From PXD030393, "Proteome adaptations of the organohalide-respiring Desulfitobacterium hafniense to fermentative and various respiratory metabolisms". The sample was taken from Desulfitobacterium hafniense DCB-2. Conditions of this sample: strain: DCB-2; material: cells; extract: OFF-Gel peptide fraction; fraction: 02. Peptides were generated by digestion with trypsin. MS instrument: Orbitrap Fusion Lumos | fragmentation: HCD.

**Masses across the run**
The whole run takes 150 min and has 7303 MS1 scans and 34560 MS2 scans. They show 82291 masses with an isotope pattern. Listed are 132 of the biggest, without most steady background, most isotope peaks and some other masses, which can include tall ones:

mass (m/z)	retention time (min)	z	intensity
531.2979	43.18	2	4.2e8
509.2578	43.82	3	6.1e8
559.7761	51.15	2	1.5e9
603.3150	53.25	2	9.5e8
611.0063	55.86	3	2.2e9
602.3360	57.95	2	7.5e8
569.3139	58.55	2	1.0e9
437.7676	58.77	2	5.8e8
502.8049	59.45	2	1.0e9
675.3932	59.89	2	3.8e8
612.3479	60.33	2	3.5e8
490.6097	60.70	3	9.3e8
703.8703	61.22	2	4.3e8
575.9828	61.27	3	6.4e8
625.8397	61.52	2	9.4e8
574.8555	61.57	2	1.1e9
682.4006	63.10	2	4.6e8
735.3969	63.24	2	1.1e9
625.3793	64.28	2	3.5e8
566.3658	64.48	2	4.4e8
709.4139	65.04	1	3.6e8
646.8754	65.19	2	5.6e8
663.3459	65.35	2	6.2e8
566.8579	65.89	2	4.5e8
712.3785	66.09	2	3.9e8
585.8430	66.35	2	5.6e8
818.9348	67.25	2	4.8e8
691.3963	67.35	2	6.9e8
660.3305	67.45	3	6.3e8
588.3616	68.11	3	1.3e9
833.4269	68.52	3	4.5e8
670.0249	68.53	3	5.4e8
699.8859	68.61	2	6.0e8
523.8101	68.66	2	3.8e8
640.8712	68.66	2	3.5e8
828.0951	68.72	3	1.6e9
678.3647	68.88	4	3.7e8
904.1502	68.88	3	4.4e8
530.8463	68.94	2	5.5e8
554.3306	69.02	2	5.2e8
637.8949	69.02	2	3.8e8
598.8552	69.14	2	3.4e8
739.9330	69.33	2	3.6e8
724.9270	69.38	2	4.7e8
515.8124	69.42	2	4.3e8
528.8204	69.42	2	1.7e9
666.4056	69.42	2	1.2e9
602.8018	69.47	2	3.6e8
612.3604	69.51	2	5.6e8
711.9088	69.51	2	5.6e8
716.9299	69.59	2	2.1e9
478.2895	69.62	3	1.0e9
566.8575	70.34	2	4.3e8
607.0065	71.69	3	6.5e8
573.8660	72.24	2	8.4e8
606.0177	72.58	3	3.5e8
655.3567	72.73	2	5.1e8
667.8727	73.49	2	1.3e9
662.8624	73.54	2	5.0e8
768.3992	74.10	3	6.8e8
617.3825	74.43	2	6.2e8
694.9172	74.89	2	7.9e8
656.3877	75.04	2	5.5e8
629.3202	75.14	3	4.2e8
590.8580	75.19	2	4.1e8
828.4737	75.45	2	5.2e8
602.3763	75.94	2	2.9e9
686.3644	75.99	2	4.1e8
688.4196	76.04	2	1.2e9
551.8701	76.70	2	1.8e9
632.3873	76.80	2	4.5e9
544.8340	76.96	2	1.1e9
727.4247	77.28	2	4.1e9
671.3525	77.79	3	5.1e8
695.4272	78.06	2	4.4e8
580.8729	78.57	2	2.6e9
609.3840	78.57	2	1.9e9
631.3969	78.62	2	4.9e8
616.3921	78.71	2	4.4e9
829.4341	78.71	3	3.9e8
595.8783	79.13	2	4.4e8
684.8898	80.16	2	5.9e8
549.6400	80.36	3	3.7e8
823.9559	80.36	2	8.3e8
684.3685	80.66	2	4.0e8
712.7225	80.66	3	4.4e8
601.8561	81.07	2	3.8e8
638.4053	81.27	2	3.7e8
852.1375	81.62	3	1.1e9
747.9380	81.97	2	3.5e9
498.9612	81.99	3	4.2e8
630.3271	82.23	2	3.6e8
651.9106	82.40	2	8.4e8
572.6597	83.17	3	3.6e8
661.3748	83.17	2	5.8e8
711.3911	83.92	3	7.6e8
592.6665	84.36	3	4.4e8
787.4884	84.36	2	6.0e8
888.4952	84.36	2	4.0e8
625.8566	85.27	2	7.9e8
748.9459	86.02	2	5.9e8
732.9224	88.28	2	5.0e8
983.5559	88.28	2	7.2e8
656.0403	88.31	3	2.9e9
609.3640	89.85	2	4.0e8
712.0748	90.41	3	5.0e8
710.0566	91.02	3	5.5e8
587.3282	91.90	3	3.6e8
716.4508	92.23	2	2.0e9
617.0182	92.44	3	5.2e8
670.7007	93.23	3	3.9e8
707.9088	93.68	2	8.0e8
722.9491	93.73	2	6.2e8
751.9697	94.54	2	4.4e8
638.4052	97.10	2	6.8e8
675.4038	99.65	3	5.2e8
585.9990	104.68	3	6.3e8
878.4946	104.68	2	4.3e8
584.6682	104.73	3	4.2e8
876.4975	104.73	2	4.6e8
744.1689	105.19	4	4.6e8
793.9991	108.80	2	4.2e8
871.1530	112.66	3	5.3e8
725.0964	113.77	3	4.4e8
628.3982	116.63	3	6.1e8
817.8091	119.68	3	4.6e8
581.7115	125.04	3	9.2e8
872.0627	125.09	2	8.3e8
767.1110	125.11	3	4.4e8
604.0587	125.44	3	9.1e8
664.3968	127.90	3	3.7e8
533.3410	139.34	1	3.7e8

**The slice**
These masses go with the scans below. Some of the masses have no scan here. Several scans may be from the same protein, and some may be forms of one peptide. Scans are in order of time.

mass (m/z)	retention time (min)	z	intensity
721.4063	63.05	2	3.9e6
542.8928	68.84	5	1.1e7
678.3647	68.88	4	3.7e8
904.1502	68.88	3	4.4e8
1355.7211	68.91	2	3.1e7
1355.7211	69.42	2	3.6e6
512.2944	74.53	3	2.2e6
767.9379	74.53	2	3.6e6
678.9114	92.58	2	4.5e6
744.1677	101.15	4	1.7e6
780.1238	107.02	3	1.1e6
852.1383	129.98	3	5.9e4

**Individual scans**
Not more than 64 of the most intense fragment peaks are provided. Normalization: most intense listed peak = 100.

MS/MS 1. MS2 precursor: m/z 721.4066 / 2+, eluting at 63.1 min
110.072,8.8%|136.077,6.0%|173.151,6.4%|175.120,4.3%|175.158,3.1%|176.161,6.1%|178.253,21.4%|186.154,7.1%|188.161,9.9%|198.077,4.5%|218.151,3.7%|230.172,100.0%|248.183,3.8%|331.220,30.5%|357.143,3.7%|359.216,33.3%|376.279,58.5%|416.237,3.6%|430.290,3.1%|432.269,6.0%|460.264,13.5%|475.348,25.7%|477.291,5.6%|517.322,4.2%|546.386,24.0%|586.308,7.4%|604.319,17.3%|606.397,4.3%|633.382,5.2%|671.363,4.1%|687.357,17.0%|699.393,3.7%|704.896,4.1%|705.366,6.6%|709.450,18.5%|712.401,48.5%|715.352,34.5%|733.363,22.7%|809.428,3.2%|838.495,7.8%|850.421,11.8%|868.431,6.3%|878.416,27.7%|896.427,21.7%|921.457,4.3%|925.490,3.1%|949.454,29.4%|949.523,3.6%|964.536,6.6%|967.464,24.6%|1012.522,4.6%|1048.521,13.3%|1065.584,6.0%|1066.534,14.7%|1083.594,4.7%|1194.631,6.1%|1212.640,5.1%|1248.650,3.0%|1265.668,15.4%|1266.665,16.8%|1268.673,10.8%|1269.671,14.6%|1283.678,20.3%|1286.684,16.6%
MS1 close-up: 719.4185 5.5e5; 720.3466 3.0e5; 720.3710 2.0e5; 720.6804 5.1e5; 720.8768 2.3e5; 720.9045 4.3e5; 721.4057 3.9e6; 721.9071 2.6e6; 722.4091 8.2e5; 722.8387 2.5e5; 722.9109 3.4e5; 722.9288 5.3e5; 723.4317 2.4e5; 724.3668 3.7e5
Proposed sequence: (tmt)-TVSYEGEAK(tmt) - almost certain, 98%
From: Acriflavin resistance protein (Dhaf_3232, B8G1J8)
Ion assignments: {"136.077": "imm Y", "230.172": "intact tag", "331.220": "b1", "376.279": "y1", "430.290": "b2", "517.322": "b3", "633.382": "y4", "712.401": "prec-H2O(2+)", "809.428": "b5", "925.490": "y6", "1012.522": "y7", "1048.521": "b8-H2O", "1066.534": "b8"}

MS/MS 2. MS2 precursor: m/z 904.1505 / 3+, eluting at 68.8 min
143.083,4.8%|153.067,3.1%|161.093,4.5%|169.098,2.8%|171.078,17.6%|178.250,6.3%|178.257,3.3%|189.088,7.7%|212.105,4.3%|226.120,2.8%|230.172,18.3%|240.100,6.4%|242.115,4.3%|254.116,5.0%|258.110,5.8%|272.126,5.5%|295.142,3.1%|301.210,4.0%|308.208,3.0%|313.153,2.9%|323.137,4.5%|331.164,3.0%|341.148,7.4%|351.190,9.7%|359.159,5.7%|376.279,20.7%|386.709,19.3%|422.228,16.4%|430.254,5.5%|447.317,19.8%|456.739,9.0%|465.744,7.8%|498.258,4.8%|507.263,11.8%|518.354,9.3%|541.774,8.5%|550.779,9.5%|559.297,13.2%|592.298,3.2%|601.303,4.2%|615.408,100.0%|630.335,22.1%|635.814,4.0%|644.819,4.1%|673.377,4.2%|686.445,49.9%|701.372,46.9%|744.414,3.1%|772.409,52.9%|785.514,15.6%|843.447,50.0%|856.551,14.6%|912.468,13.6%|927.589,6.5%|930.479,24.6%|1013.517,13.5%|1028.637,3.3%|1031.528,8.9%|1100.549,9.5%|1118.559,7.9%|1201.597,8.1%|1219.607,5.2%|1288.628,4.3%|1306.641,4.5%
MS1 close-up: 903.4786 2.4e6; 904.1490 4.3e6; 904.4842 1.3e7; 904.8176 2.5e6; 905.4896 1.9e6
Proposed sequence: (tmt)-AEEAAAASTSTSTSTSTAAVAPAAK(tmt) - almost certain, 99%
From: Peptidoglycan-binding LysM (Dhaf_2242, B8FSR2)
Ion assignments: {"143.083": "internal AA", "161.093": "internal ST-CO", "169.098": "internal AP", "171.078": "internal ST-H2O", "189.088": "internal ST", "230.172": "intact tag", "254.116": "internal EAA-H2O", "272.126": "internal EAA", "301.210": "b1", "308.208": "y4(2+)", "331.164": "internal AAST", "376.279": "y1", "430.254": "b2", "447.317": "y2", "518.354": "y3", "559.297": "b3", "615.408": "y4", "630.335": "b4", "673.377": "a5", "686.445": "y5", "701.372": "b5", "744.414": "a6", "772.409": "b6", "785.514": "y6", "843.447": "b7", "856.551": "y7", "912.468": "b8-H2O", "927.589": "y8", "930.479": "b8", "1013.517": "b9-H2O", "1028.637": "y9", "1031.528": "b9", "1100.549": "b10-H2O", "1118.559": "b10", "1201.597": "b11-H2O", "1219.607": "b11", "1288.628": "b12-H2O", "1306.641": "b12"}

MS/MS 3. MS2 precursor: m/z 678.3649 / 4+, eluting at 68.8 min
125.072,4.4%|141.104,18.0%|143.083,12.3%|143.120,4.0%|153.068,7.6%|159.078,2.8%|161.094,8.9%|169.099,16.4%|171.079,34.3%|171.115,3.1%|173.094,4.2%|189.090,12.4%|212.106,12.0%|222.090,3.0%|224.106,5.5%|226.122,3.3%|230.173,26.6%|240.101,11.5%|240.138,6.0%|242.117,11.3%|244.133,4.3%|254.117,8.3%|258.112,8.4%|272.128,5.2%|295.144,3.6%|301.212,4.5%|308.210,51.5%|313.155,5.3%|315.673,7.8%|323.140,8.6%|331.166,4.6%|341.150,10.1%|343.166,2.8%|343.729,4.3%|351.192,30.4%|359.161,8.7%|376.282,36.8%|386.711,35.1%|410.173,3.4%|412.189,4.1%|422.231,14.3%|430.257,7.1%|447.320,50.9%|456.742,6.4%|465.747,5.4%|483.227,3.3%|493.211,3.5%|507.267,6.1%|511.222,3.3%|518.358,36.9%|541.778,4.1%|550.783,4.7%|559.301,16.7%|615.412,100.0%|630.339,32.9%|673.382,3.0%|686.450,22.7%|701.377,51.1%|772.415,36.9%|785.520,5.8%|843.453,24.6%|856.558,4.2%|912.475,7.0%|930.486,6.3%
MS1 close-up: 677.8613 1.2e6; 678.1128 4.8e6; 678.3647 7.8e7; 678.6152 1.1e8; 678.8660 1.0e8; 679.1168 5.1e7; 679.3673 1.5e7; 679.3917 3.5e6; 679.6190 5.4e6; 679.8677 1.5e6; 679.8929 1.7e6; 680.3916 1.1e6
Same neutral mass as scan 2, in a different charge state and at about the same time. Shared peaks include scan 2's y1, y2, y3, y4, y4(2+), y5, y6 and y7.
Proposed sequence: (tmt)-AEEAAAASTSTSTSTSTAAVAPAAK(tmt) - almost certain, 99%
From: Peptidoglycan-binding LysM (Dhaf_2242, B8FSR2)
Ion assignments: {"141.104": "internal AP-CO", "143.083": "internal AA", "143.120": "internal AV-CO", "159.078": "internal AS", "161.094": "internal ST-CO", "169.099": "internal AP", "171.079": "internal ST-H2O", "171.115": "internal AV", "173.094": "internal TA", "189.090": "internal ST", "226.122": "internal TAA-H2O", "230.173": "intact tag", "240.138": "internal APA", "244.133": "internal TAA", "254.117": "internal EAA-H2O", "272.128": "internal EAA", "301.212": "b1", "308.210": "y4(2+)", "331.166": "internal AAST", "343.166": "internal EAAA", "343.729": "y5(2+)", "376.282": "y1", "430.257": "b2", "447.320": "y2", "518.358": "y3", "559.301": "b3", "615.412": "y4", "630.339": "b4", "673.382": "a5", "686.450": "y5", "701.377": "b5", "772.415": "b6", "785.520": "y6", "843.453": "b7", "856.558": "y7", "912.475": "b8-H2O", "930.486": "b8"}

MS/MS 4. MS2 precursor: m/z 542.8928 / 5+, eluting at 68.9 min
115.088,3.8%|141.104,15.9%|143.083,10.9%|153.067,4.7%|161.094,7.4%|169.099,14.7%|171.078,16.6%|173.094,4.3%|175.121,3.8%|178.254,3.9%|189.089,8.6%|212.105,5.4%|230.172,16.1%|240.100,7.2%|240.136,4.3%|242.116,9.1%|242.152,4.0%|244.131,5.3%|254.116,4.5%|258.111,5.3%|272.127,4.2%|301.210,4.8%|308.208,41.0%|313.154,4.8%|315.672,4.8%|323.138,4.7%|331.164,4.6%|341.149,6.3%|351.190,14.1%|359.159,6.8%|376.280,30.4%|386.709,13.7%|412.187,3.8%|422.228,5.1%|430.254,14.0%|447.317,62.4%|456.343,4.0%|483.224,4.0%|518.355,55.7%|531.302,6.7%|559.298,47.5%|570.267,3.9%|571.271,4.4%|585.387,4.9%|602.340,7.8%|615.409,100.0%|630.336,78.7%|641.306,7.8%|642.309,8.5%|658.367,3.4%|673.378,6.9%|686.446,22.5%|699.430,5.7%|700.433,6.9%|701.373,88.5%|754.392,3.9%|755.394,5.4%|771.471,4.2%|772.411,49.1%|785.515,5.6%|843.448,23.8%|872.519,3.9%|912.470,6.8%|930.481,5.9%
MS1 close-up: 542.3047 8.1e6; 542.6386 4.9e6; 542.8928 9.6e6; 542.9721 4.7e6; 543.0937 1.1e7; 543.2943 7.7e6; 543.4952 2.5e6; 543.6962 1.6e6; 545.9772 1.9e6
The same neutral mass as scan 2, at another charge and at about the same time. The peaks in common include that scan's b8, y1, y2, y3, y4, y4(2+), y5 and y6.
Proposed sequence: (tmt)-AEEAAAASTSTSTSTSTAAVAPAAK(tmt) - almost certain, 99%
From: Peptidoglycan-binding LysM (Dhaf_2242, B8FSR2)
Ion assignments: {"115.088": "internal AA-CO", "141.104": "internal AP-CO", "143.083": "internal AA", "161.094": "internal ST-CO", "169.099": "internal AP", "171.078": "internal ST-H2O", "173.094": "internal TA", "189.089": "internal ST", "230.172": "intact tag", "240.136": "internal APA", "242.152": "internal AAV", "244.131": "internal TAA", "254.116": "internal EAA-H2O", "272.127": "internal EAA", "301.210": "b1", "308.208": "y4(2+)", "331.164": "internal AAST", "376.280": "y1", "430.254": "b2", "447.317": "y2", "518.355": "y3", "531.302": "a3", "559.298": "b3", "602.340": "a4", "615.409": "y4", "630.336": "b4", "673.378": "a5", "686.446": "y5", "701.373": "b5", "772.411": "b6", "785.515": "y6", "843.448": "b7", "912.470": "b8-H2O", "930.481": "b8"}

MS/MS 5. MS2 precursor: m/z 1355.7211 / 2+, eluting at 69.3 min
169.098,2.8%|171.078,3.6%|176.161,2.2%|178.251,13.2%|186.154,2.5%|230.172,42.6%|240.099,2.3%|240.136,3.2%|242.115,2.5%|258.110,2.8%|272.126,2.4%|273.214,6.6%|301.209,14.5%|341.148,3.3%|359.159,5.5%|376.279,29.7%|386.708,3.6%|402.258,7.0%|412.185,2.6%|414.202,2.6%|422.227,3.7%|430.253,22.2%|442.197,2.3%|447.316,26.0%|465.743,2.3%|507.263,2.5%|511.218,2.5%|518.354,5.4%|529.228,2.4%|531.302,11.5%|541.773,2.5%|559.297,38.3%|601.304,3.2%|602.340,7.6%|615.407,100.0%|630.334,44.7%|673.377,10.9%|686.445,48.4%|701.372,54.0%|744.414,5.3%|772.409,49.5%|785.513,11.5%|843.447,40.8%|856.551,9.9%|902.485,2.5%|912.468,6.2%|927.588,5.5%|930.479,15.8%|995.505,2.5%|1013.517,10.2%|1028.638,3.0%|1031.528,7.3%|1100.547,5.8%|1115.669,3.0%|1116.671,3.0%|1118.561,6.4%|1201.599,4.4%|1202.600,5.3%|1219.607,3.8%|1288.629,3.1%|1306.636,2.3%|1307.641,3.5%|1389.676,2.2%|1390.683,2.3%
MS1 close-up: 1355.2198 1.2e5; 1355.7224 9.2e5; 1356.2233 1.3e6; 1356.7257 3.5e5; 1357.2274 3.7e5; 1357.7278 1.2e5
The same neutral mass as scan 4, at another charge and at about the same time. The peaks in common include that scan's b7, b8, y1, y2, y3, y4, y5 and y6.
Proposed sequence: (tmt)-AEEAAAASTSTSTSTSTAAVAPAAK(tmt) - almost certain, 99%
From: Peptidoglycan-binding LysM (Dhaf_2242, B8FSR2)
Ion assignments: {"169.098": "internal AP", "230.172": "intact tag", "240.136": "internal APA", "272.126": "internal EAA", "273.214": "a1", "301.209": "b1", "376.279": "y1", "402.258": "a2", "430.253": "b2", "447.316": "y2", "518.354": "y3", "531.302": "a3", "559.297": "b3", "602.340": "a4", "615.407": "y4", "630.334": "b4", "673.377": "a5", "686.445": "y5", "701.372": "b5", "744.414": "a6", "772.409": "b6", "785.513": "y6", "843.447": "b7", "856.551": "y7", "902.485": "a8", "912.468": "b8-H2O", "927.588": "y8", "930.479": "b8", "1013.517": "b9-H2O", "1028.638": "y9", "1031.528": "b9", "1100.547": "b10-H2O", "1115.669": "y10", "1116.671": "y10+i", "1118.561": "b10", "1201.599": "b11-H2O", "1202.600": "b11-H2O+i", "1219.607": "b11", "1288.629": "b12-H2O", "1306.636": "b12", "1307.641": "b12+i", "1389.676": "b13-H2O", "1390.683": "b13-H2O+i"}

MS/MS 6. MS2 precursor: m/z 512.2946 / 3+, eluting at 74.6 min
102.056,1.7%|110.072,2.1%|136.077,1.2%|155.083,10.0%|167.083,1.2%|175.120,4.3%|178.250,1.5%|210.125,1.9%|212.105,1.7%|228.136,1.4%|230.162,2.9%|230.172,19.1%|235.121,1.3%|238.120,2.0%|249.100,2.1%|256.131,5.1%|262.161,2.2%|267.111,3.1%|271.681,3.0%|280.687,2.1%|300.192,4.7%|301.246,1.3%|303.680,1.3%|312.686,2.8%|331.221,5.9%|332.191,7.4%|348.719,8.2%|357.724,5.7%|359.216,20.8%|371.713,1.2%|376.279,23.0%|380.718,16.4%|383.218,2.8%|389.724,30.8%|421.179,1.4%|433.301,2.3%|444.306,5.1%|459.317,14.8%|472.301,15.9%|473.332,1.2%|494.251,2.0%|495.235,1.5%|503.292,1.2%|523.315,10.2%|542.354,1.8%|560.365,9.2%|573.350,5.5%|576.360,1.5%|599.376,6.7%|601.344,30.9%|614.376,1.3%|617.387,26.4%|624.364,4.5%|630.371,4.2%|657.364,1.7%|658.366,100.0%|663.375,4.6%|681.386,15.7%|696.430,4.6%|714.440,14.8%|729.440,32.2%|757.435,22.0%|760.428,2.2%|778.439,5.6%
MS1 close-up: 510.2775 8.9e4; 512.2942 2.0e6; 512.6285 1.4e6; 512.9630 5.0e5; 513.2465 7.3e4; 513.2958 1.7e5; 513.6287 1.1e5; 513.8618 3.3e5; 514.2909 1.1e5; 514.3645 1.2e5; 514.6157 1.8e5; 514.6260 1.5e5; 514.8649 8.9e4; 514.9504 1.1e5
Proposed sequence: (tmt)-ELEGVPGTM(ox)K(tmt) - almost certain, 99%
From: Acriflavin resistance protein (Dhaf_3232, B8G1J8)
Ion assignments: {"102.056": "imm E", "155.083": "internal PG", "230.162": "y2-CH4SO(2+)", "230.172": "intact tag", "238.120": "internal PGT-H2O", "256.131": "internal PGT", "262.161": "y2(2+)", "280.687": "y3-CH4SO(2+)", "303.680": "y3-H2O(2+)", "312.686": "y3(2+)", "331.221": "a1", "332.191": "y4-H2O(2+)", "357.724": "y5-CH4SO(2+)", "359.216": "b1", "376.279": "y1", "380.718": "y5-H2O(2+)", "389.724": "y5(2+)", "444.306": "a2", "459.317": "y2-CH4SO", "472.301": "b2", "523.315": "y2", "560.365": "y3-CH4SO", "573.350": "a3", "601.344": "b3", "617.387": "y4-CH4SO", "624.364": "y3", "630.371": "a4", "658.366": "b4", "663.375": "y4-H2O", "681.386": "y4", "714.440": "y5-CH4SO", "729.440": "a5", "757.435": "b5", "760.428": "y5-H2O", "778.439": "y5"}

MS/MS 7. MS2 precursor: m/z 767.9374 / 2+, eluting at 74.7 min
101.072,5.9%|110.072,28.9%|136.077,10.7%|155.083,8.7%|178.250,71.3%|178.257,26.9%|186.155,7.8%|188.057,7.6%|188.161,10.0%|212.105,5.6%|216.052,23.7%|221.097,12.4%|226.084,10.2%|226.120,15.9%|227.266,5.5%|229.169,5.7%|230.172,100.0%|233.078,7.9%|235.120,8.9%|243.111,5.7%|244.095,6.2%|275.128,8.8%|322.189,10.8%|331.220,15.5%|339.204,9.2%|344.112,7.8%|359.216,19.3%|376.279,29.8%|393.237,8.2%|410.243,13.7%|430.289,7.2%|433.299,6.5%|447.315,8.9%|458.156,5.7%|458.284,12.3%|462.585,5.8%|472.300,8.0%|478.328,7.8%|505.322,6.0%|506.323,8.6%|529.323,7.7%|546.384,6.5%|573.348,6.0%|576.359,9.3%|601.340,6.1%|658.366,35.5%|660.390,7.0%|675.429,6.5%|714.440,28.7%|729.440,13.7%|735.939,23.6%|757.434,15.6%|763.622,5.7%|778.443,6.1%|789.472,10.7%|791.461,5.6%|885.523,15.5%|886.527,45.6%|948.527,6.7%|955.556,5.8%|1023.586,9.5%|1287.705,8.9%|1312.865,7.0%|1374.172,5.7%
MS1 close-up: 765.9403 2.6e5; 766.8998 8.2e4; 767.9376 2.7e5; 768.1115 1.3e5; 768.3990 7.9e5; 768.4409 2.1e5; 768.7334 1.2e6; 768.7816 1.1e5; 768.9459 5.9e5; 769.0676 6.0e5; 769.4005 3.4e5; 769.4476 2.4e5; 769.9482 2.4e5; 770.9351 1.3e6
Same neutral mass as scan 6, in a different charge state and at about the same time. Recurring here: scan 6's b1, b2, b3, b4, b5, y1 and y5.
Proposed sequence: (tmt)-ELEGVPGTM(ox)K(tmt) - almost certain, 99%
From: Acriflavin resistance protein (Dhaf_3232, B8G1J8)
Ion assignments: {"230.172": "intact tag", "331.220": "a1", "359.216": "b1", "376.279": "y1", "472.300": "b2", "573.348": "a3", "601.340": "b3", "658.366": "b4", "714.440": "y5-CH4SO", "729.440": "a5", "735.939": "prec-CH4SO(2+)", "757.434": "b5", "778.443": "y5"}

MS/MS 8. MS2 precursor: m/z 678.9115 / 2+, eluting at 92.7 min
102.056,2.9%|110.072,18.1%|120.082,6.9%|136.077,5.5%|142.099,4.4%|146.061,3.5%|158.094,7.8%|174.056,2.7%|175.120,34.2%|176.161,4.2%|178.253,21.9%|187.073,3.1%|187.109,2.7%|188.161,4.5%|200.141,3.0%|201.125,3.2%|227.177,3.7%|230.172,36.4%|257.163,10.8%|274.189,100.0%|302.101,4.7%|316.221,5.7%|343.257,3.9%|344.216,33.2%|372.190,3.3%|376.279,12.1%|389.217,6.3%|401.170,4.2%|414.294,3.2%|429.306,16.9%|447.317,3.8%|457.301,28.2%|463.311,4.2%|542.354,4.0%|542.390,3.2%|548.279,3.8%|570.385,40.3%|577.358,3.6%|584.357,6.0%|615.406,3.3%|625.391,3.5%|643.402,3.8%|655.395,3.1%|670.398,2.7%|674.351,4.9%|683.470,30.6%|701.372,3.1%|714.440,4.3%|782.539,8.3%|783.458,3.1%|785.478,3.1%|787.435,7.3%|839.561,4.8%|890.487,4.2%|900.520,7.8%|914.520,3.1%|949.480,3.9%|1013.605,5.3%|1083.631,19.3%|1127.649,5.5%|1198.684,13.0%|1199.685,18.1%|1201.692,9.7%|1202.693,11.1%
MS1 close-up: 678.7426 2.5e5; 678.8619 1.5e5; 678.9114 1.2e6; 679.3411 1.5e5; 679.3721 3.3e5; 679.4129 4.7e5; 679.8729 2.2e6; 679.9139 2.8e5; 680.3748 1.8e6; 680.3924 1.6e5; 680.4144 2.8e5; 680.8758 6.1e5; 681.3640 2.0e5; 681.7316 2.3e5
Proposed sequence: (tmt)-NILLVGEDVR - almost certain, 99%
From: Acriflavin resistance protein (Dhaf_3232, B8G1J8)
Ion assignments: {"102.056": "imm E", "158.094": "y1-NH3", "175.120": "y1", "187.073": "internal GE", "227.177": "internal IL", "230.172": "intact tag", "257.163": "y2-NH3", "274.189": "y2", "302.101": "internal GED", "316.221": "a1", "344.216": "b1", "372.190": "y3-NH3", "389.217": "y3", "401.170": "internal VGED", "429.306": "a2", "457.301": "b2", "542.390": "a3", "570.385": "b3", "670.398": "prec-NH3(2+)", "674.351": "y6", "683.470": "b4", "782.539": "b5", "787.435": "y7", "839.561": "b6", "900.520": "y8", "1013.605": "y9", "1083.631": "b8"}

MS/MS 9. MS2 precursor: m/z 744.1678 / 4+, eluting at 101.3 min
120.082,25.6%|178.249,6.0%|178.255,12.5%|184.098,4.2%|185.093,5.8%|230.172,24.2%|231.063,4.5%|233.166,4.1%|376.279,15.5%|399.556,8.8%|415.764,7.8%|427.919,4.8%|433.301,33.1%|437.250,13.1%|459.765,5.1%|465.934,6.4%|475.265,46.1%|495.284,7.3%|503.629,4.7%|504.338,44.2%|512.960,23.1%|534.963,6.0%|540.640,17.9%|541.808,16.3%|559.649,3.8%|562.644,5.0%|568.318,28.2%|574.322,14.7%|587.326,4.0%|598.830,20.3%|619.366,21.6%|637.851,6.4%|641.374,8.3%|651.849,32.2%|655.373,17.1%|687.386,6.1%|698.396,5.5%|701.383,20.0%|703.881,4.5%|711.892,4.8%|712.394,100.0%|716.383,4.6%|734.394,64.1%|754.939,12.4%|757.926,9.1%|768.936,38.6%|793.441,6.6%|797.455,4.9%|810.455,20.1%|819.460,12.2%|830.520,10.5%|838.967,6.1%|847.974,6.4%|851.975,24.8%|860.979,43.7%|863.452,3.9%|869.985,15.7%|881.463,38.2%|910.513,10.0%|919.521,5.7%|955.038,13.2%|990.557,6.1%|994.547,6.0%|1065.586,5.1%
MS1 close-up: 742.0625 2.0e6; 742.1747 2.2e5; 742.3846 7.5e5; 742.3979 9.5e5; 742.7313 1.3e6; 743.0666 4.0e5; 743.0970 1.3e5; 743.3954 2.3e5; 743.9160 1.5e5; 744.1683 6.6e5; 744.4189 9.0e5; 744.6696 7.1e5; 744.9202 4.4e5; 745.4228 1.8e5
Proposed sequence: (tmt)-QK(tmt)DHDNLNITTVAALFDDAGK(tmt) - almost certain, 99%
From: Peptidoglycan-binding LysM (Dhaf_2242, B8FSR2)
Ion assignments: {"120.082": "imm F", "230.172": "intact tag", "231.063": "internal DD", "376.279": "y1", "399.556": "b6(3+)", "415.764": "b3(2+)", "433.301": "y2", "437.250": "b7(3+)", "475.265": "b8(3+)", "504.338": "y3", "512.960": "b9(3+)", "541.808": "b5(2+)", "598.830": "b6(2+)", "619.366": "y4", "655.373": "b7(2+)", "698.396": "b15(3+)", "703.881": "b8-NH3(2+)", "712.394": "b8(2+)", "716.383": "y5-H2O", "734.394": "y5", "768.936": "b9(2+)", "810.455": "b10-H2O(2+)", "819.460": "b10(2+)", "830.520": "b3", "860.979": "b11-H2O(2+)", "863.452": "y6-H2O", "869.985": "b11(2+)", "881.463": "y6", "910.513": "b12-H2O(2+)", "919.521": "b12(2+)", "955.038": "b13(2+)", "990.557": "b14(2+)", "994.547": "y7", "1065.586": "y8"}

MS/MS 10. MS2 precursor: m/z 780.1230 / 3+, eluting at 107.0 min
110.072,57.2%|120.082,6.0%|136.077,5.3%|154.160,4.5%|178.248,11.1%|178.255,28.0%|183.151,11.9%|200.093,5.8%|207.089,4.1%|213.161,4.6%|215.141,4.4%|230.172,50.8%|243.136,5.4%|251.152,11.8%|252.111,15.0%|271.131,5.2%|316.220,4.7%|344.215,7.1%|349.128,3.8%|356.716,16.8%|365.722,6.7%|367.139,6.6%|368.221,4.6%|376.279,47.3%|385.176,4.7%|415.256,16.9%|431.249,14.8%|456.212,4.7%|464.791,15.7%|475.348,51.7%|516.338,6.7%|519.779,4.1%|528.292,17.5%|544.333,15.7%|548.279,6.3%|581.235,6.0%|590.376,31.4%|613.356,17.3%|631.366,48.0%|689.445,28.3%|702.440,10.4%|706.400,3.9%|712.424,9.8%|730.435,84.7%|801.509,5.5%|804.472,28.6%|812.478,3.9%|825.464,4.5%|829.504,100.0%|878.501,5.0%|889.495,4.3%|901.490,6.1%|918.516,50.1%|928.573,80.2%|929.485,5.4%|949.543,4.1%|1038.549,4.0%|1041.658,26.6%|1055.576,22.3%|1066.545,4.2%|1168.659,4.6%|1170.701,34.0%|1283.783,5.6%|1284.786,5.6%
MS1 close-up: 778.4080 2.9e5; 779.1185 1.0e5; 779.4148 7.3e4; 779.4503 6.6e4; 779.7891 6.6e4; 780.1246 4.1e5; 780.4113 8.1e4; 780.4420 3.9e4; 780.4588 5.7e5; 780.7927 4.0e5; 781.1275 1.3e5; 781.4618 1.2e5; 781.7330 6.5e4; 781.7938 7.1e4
Proposed sequence: (tmt)-NSLSVVVLELHNDVDVK(tmt) - almost certain, 99%
From: Acriflavin resistance protein (Dhaf_3232, B8G1J8)
Ion assignments: {"110.072": "imm H", "213.161": "internal VL", "215.141": "internal LE-CO", "230.172": "intact tag", "243.136": "internal LE", "251.152": "internal LH", "252.111": "internal HN", "316.220": "a1", "344.215": "b1", "367.139": "internal HND", "376.279": "y1", "431.249": "b2", "475.348": "y2", "516.338": "a3", "519.779": "y7-NH3(2+)", "528.292": "y7(2+)", "544.333": "b3", "590.376": "y3", "613.356": "b4-H2O", "631.366": "b4", "689.445": "y4", "702.440": "a5", "712.424": "b5-H2O", "730.435": "b5", "801.509": "a6", "804.472": "y5", "812.478": "b6-NH3", "825.464": "b13(2+)", "829.504": "b6", "901.490": "y6-NH3", "918.516": "y6", "928.573": "b7", "1038.549": "y7-NH3", "1041.658": "b8", "1055.576": "y7", "1168.659": "y8", "1170.701": "b9", "1283.783": "b10", "1284.786": "b10+i"}

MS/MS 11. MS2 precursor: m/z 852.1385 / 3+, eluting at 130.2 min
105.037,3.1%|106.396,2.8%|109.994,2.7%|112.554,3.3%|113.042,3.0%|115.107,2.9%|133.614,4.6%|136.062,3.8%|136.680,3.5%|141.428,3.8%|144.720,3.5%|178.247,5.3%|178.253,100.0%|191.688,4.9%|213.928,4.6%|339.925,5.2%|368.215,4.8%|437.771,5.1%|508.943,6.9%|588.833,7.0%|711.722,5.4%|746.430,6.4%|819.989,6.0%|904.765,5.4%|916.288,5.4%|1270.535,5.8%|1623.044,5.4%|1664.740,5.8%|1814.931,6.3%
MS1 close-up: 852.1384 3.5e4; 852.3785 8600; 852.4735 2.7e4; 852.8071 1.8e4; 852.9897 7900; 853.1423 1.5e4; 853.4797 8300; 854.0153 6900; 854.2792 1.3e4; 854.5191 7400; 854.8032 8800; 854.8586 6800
Proposed sequence: unidentified

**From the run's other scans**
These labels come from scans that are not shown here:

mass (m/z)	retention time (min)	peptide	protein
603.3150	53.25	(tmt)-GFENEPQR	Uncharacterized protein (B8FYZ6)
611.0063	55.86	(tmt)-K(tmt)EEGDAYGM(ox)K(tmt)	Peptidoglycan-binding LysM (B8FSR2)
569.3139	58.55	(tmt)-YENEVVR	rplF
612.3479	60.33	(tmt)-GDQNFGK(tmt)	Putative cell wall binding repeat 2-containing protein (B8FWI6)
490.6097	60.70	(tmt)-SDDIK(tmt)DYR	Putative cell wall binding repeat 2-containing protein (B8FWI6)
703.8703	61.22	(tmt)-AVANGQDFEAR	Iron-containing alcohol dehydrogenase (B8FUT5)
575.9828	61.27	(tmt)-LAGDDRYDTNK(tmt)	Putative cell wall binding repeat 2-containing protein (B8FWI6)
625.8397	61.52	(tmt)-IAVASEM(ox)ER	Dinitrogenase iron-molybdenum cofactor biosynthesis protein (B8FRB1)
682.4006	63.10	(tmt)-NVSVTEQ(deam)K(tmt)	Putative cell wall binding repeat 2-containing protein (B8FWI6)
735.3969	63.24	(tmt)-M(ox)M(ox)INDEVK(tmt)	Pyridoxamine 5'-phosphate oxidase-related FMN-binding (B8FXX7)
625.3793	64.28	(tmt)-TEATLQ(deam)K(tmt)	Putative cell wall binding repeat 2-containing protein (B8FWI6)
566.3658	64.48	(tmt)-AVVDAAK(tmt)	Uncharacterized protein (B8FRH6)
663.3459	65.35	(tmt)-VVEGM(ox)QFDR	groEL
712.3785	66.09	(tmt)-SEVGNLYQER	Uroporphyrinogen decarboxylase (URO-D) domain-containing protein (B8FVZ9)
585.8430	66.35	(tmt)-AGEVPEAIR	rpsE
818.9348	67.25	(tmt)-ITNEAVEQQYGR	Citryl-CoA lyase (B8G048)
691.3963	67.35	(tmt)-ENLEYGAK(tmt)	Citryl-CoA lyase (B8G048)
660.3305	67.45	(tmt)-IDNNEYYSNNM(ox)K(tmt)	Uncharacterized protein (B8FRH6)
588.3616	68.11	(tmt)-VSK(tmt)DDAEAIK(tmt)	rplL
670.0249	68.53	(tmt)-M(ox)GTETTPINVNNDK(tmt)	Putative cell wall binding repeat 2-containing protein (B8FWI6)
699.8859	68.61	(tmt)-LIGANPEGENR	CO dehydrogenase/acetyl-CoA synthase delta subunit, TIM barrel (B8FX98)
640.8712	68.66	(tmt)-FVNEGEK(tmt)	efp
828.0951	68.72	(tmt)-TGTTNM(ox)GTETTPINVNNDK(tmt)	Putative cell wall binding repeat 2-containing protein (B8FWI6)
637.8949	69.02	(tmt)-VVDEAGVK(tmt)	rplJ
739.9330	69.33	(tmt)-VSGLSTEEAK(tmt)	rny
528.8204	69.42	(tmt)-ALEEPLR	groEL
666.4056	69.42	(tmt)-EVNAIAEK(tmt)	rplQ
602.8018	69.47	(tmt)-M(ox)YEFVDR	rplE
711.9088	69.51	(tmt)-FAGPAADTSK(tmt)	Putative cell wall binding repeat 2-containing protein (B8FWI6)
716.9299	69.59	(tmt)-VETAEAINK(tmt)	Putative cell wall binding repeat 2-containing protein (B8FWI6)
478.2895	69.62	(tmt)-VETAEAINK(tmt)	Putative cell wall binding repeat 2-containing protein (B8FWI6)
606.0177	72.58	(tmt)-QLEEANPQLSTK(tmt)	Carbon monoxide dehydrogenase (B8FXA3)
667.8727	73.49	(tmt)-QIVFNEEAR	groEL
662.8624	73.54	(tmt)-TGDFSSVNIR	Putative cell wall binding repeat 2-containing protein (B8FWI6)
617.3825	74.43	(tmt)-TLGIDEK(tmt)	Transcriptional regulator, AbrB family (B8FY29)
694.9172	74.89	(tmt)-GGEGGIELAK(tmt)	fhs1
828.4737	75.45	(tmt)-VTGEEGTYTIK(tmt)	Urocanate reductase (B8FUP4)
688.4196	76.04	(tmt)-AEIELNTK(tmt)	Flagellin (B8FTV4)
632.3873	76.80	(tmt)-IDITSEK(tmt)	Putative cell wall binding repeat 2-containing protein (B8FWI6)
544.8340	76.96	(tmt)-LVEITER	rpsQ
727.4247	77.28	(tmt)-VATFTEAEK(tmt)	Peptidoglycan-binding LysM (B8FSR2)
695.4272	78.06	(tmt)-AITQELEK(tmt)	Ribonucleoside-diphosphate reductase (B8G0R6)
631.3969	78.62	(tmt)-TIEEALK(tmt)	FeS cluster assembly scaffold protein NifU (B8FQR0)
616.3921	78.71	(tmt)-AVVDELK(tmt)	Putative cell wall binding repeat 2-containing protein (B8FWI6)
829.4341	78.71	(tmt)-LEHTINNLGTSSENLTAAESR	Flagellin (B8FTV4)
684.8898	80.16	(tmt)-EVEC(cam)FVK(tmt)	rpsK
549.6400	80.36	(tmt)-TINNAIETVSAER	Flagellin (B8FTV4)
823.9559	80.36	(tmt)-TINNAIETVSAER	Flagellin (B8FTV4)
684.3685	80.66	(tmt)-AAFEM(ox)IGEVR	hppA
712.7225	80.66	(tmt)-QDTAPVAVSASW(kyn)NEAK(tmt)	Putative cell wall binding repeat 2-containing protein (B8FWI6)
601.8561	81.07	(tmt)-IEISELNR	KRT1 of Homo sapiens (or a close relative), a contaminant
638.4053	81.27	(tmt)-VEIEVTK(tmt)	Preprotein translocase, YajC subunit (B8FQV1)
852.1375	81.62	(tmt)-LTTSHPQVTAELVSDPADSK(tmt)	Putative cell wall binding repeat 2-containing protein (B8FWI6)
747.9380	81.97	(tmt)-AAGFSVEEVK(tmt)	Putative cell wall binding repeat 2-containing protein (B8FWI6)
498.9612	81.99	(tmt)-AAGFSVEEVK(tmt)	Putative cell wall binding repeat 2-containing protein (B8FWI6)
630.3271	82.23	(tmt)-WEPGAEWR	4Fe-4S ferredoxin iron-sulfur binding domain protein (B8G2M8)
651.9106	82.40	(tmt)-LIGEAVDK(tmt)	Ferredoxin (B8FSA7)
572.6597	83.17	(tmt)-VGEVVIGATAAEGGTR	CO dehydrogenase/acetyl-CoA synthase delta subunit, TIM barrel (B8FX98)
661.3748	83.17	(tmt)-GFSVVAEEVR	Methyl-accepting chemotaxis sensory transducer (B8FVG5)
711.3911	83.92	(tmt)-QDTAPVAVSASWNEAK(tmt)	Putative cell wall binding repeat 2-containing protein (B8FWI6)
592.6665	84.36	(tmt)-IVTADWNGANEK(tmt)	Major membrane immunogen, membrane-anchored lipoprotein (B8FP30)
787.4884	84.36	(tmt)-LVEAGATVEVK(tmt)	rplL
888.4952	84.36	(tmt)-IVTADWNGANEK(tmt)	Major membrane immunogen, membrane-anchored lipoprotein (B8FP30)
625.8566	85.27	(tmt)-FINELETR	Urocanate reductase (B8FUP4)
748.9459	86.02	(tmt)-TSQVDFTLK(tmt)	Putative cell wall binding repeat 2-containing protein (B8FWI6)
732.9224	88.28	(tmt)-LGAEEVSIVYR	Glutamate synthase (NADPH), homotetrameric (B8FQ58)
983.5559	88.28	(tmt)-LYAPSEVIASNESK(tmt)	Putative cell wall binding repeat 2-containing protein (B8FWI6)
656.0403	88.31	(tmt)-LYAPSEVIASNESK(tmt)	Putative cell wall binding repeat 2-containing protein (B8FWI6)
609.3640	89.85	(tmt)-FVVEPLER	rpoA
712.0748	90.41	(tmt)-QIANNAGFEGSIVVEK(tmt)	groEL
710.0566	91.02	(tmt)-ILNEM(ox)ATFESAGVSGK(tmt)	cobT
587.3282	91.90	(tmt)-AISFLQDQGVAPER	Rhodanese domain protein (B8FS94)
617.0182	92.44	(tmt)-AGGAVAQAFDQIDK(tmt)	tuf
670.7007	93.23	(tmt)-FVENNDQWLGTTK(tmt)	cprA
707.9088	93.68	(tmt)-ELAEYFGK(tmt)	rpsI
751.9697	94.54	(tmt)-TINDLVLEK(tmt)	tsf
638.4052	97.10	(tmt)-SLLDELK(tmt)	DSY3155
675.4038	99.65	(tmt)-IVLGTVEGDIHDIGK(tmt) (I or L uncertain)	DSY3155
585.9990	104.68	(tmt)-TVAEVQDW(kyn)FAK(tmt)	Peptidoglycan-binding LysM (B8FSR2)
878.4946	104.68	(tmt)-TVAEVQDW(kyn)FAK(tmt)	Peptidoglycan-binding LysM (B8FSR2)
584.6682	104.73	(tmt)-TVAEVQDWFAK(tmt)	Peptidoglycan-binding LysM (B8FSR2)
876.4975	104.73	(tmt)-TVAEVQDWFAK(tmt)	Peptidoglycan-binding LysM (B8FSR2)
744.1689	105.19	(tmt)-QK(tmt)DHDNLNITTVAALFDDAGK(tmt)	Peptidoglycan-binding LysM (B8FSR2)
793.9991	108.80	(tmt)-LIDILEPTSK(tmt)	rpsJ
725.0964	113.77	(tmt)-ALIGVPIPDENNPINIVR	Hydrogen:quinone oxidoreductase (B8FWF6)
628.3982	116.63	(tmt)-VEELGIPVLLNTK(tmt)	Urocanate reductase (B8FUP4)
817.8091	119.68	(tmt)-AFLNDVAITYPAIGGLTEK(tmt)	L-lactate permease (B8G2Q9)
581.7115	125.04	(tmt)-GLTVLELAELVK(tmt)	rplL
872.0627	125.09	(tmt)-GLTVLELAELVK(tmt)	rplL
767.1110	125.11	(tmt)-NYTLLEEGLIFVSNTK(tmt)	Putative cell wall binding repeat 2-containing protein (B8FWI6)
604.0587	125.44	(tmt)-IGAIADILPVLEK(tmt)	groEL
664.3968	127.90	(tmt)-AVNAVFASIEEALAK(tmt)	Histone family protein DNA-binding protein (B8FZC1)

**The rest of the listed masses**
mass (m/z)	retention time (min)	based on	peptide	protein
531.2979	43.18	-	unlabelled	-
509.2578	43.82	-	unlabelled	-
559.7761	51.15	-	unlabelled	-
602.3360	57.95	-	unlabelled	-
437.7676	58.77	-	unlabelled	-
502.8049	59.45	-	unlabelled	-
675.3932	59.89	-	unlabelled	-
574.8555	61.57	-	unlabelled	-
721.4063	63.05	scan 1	(tmt)-TVSYEGEAK(tmt)	Acriflavin resistance protein (B8G1J8)
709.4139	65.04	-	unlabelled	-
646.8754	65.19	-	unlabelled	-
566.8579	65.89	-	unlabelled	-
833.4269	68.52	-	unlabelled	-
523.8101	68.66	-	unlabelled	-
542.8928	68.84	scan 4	(tmt)-AEEAAAASTSTSTSTSTAAVAPAAK(tmt)	Peptidoglycan-binding LysM (B8FSR2)
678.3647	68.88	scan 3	(tmt)-AEEAAAASTSTSTSTSTAAVAPAAK(tmt)	Peptidoglycan-binding LysM (B8FSR2)
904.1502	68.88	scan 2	(tmt)-AEEAAAASTSTSTSTSTAAVAPAAK(tmt)	Peptidoglycan-binding LysM (B8FSR2)
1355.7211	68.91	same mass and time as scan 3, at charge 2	(tmt)-AEEAAAASTSTSTSTSTAAVAPAAK(tmt)	Peptidoglycan-binding LysM (B8FSR2)
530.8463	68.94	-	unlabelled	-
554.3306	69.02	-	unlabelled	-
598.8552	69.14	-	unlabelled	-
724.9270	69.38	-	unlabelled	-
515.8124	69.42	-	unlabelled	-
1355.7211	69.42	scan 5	(tmt)-AEEAAAASTSTSTSTSTAAVAPAAK(tmt)	Peptidoglycan-binding LysM (B8FSR2)
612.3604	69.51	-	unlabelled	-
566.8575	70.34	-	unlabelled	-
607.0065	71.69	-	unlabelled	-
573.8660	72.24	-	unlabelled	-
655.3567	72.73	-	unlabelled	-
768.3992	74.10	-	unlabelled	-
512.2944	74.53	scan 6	(tmt)-ELEGVPGTM(ox)K(tmt)	Acriflavin resistance protein (B8G1J8)
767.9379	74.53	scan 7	(tmt)-ELEGVPGTM(ox)K(tmt)	Acriflavin resistance protein (B8G1J8)
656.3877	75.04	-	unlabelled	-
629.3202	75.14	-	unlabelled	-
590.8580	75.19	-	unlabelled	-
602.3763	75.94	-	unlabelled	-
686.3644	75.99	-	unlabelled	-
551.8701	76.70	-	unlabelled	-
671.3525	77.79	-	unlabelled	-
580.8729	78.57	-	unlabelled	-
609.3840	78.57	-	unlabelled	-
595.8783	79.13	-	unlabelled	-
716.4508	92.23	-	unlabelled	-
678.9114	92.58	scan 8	(tmt)-NILLVGEDVR	Acriflavin resistance protein (B8G1J8)
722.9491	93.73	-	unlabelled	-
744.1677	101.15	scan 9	(tmt)-QK(tmt)DHDNLNITTVAALFDDAGK(tmt)	Peptidoglycan-binding LysM (B8FSR2)
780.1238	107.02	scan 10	(tmt)-NSLSVVVLELHNDVDVK(tmt)	Acriflavin resistance protein (B8G1J8)
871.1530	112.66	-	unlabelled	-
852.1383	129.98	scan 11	unlabelled	-
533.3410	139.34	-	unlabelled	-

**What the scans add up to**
- Scans 1, 6, 7, 8 and 10: 4 peptides of Acriflavin resistance protein (Dhaf_3232, B8G1J8). These scans cover residues 90-106, 295-304, 686-695 and 837-845 of its 1029 residues.
- Scans 2, 3, 4, 5 and 9: 2 peptides of Peptidoglycan-binding LysM (Dhaf_2242, B8FSR2). These scans cover residues 115-139 and 158-178 of its 334 residues.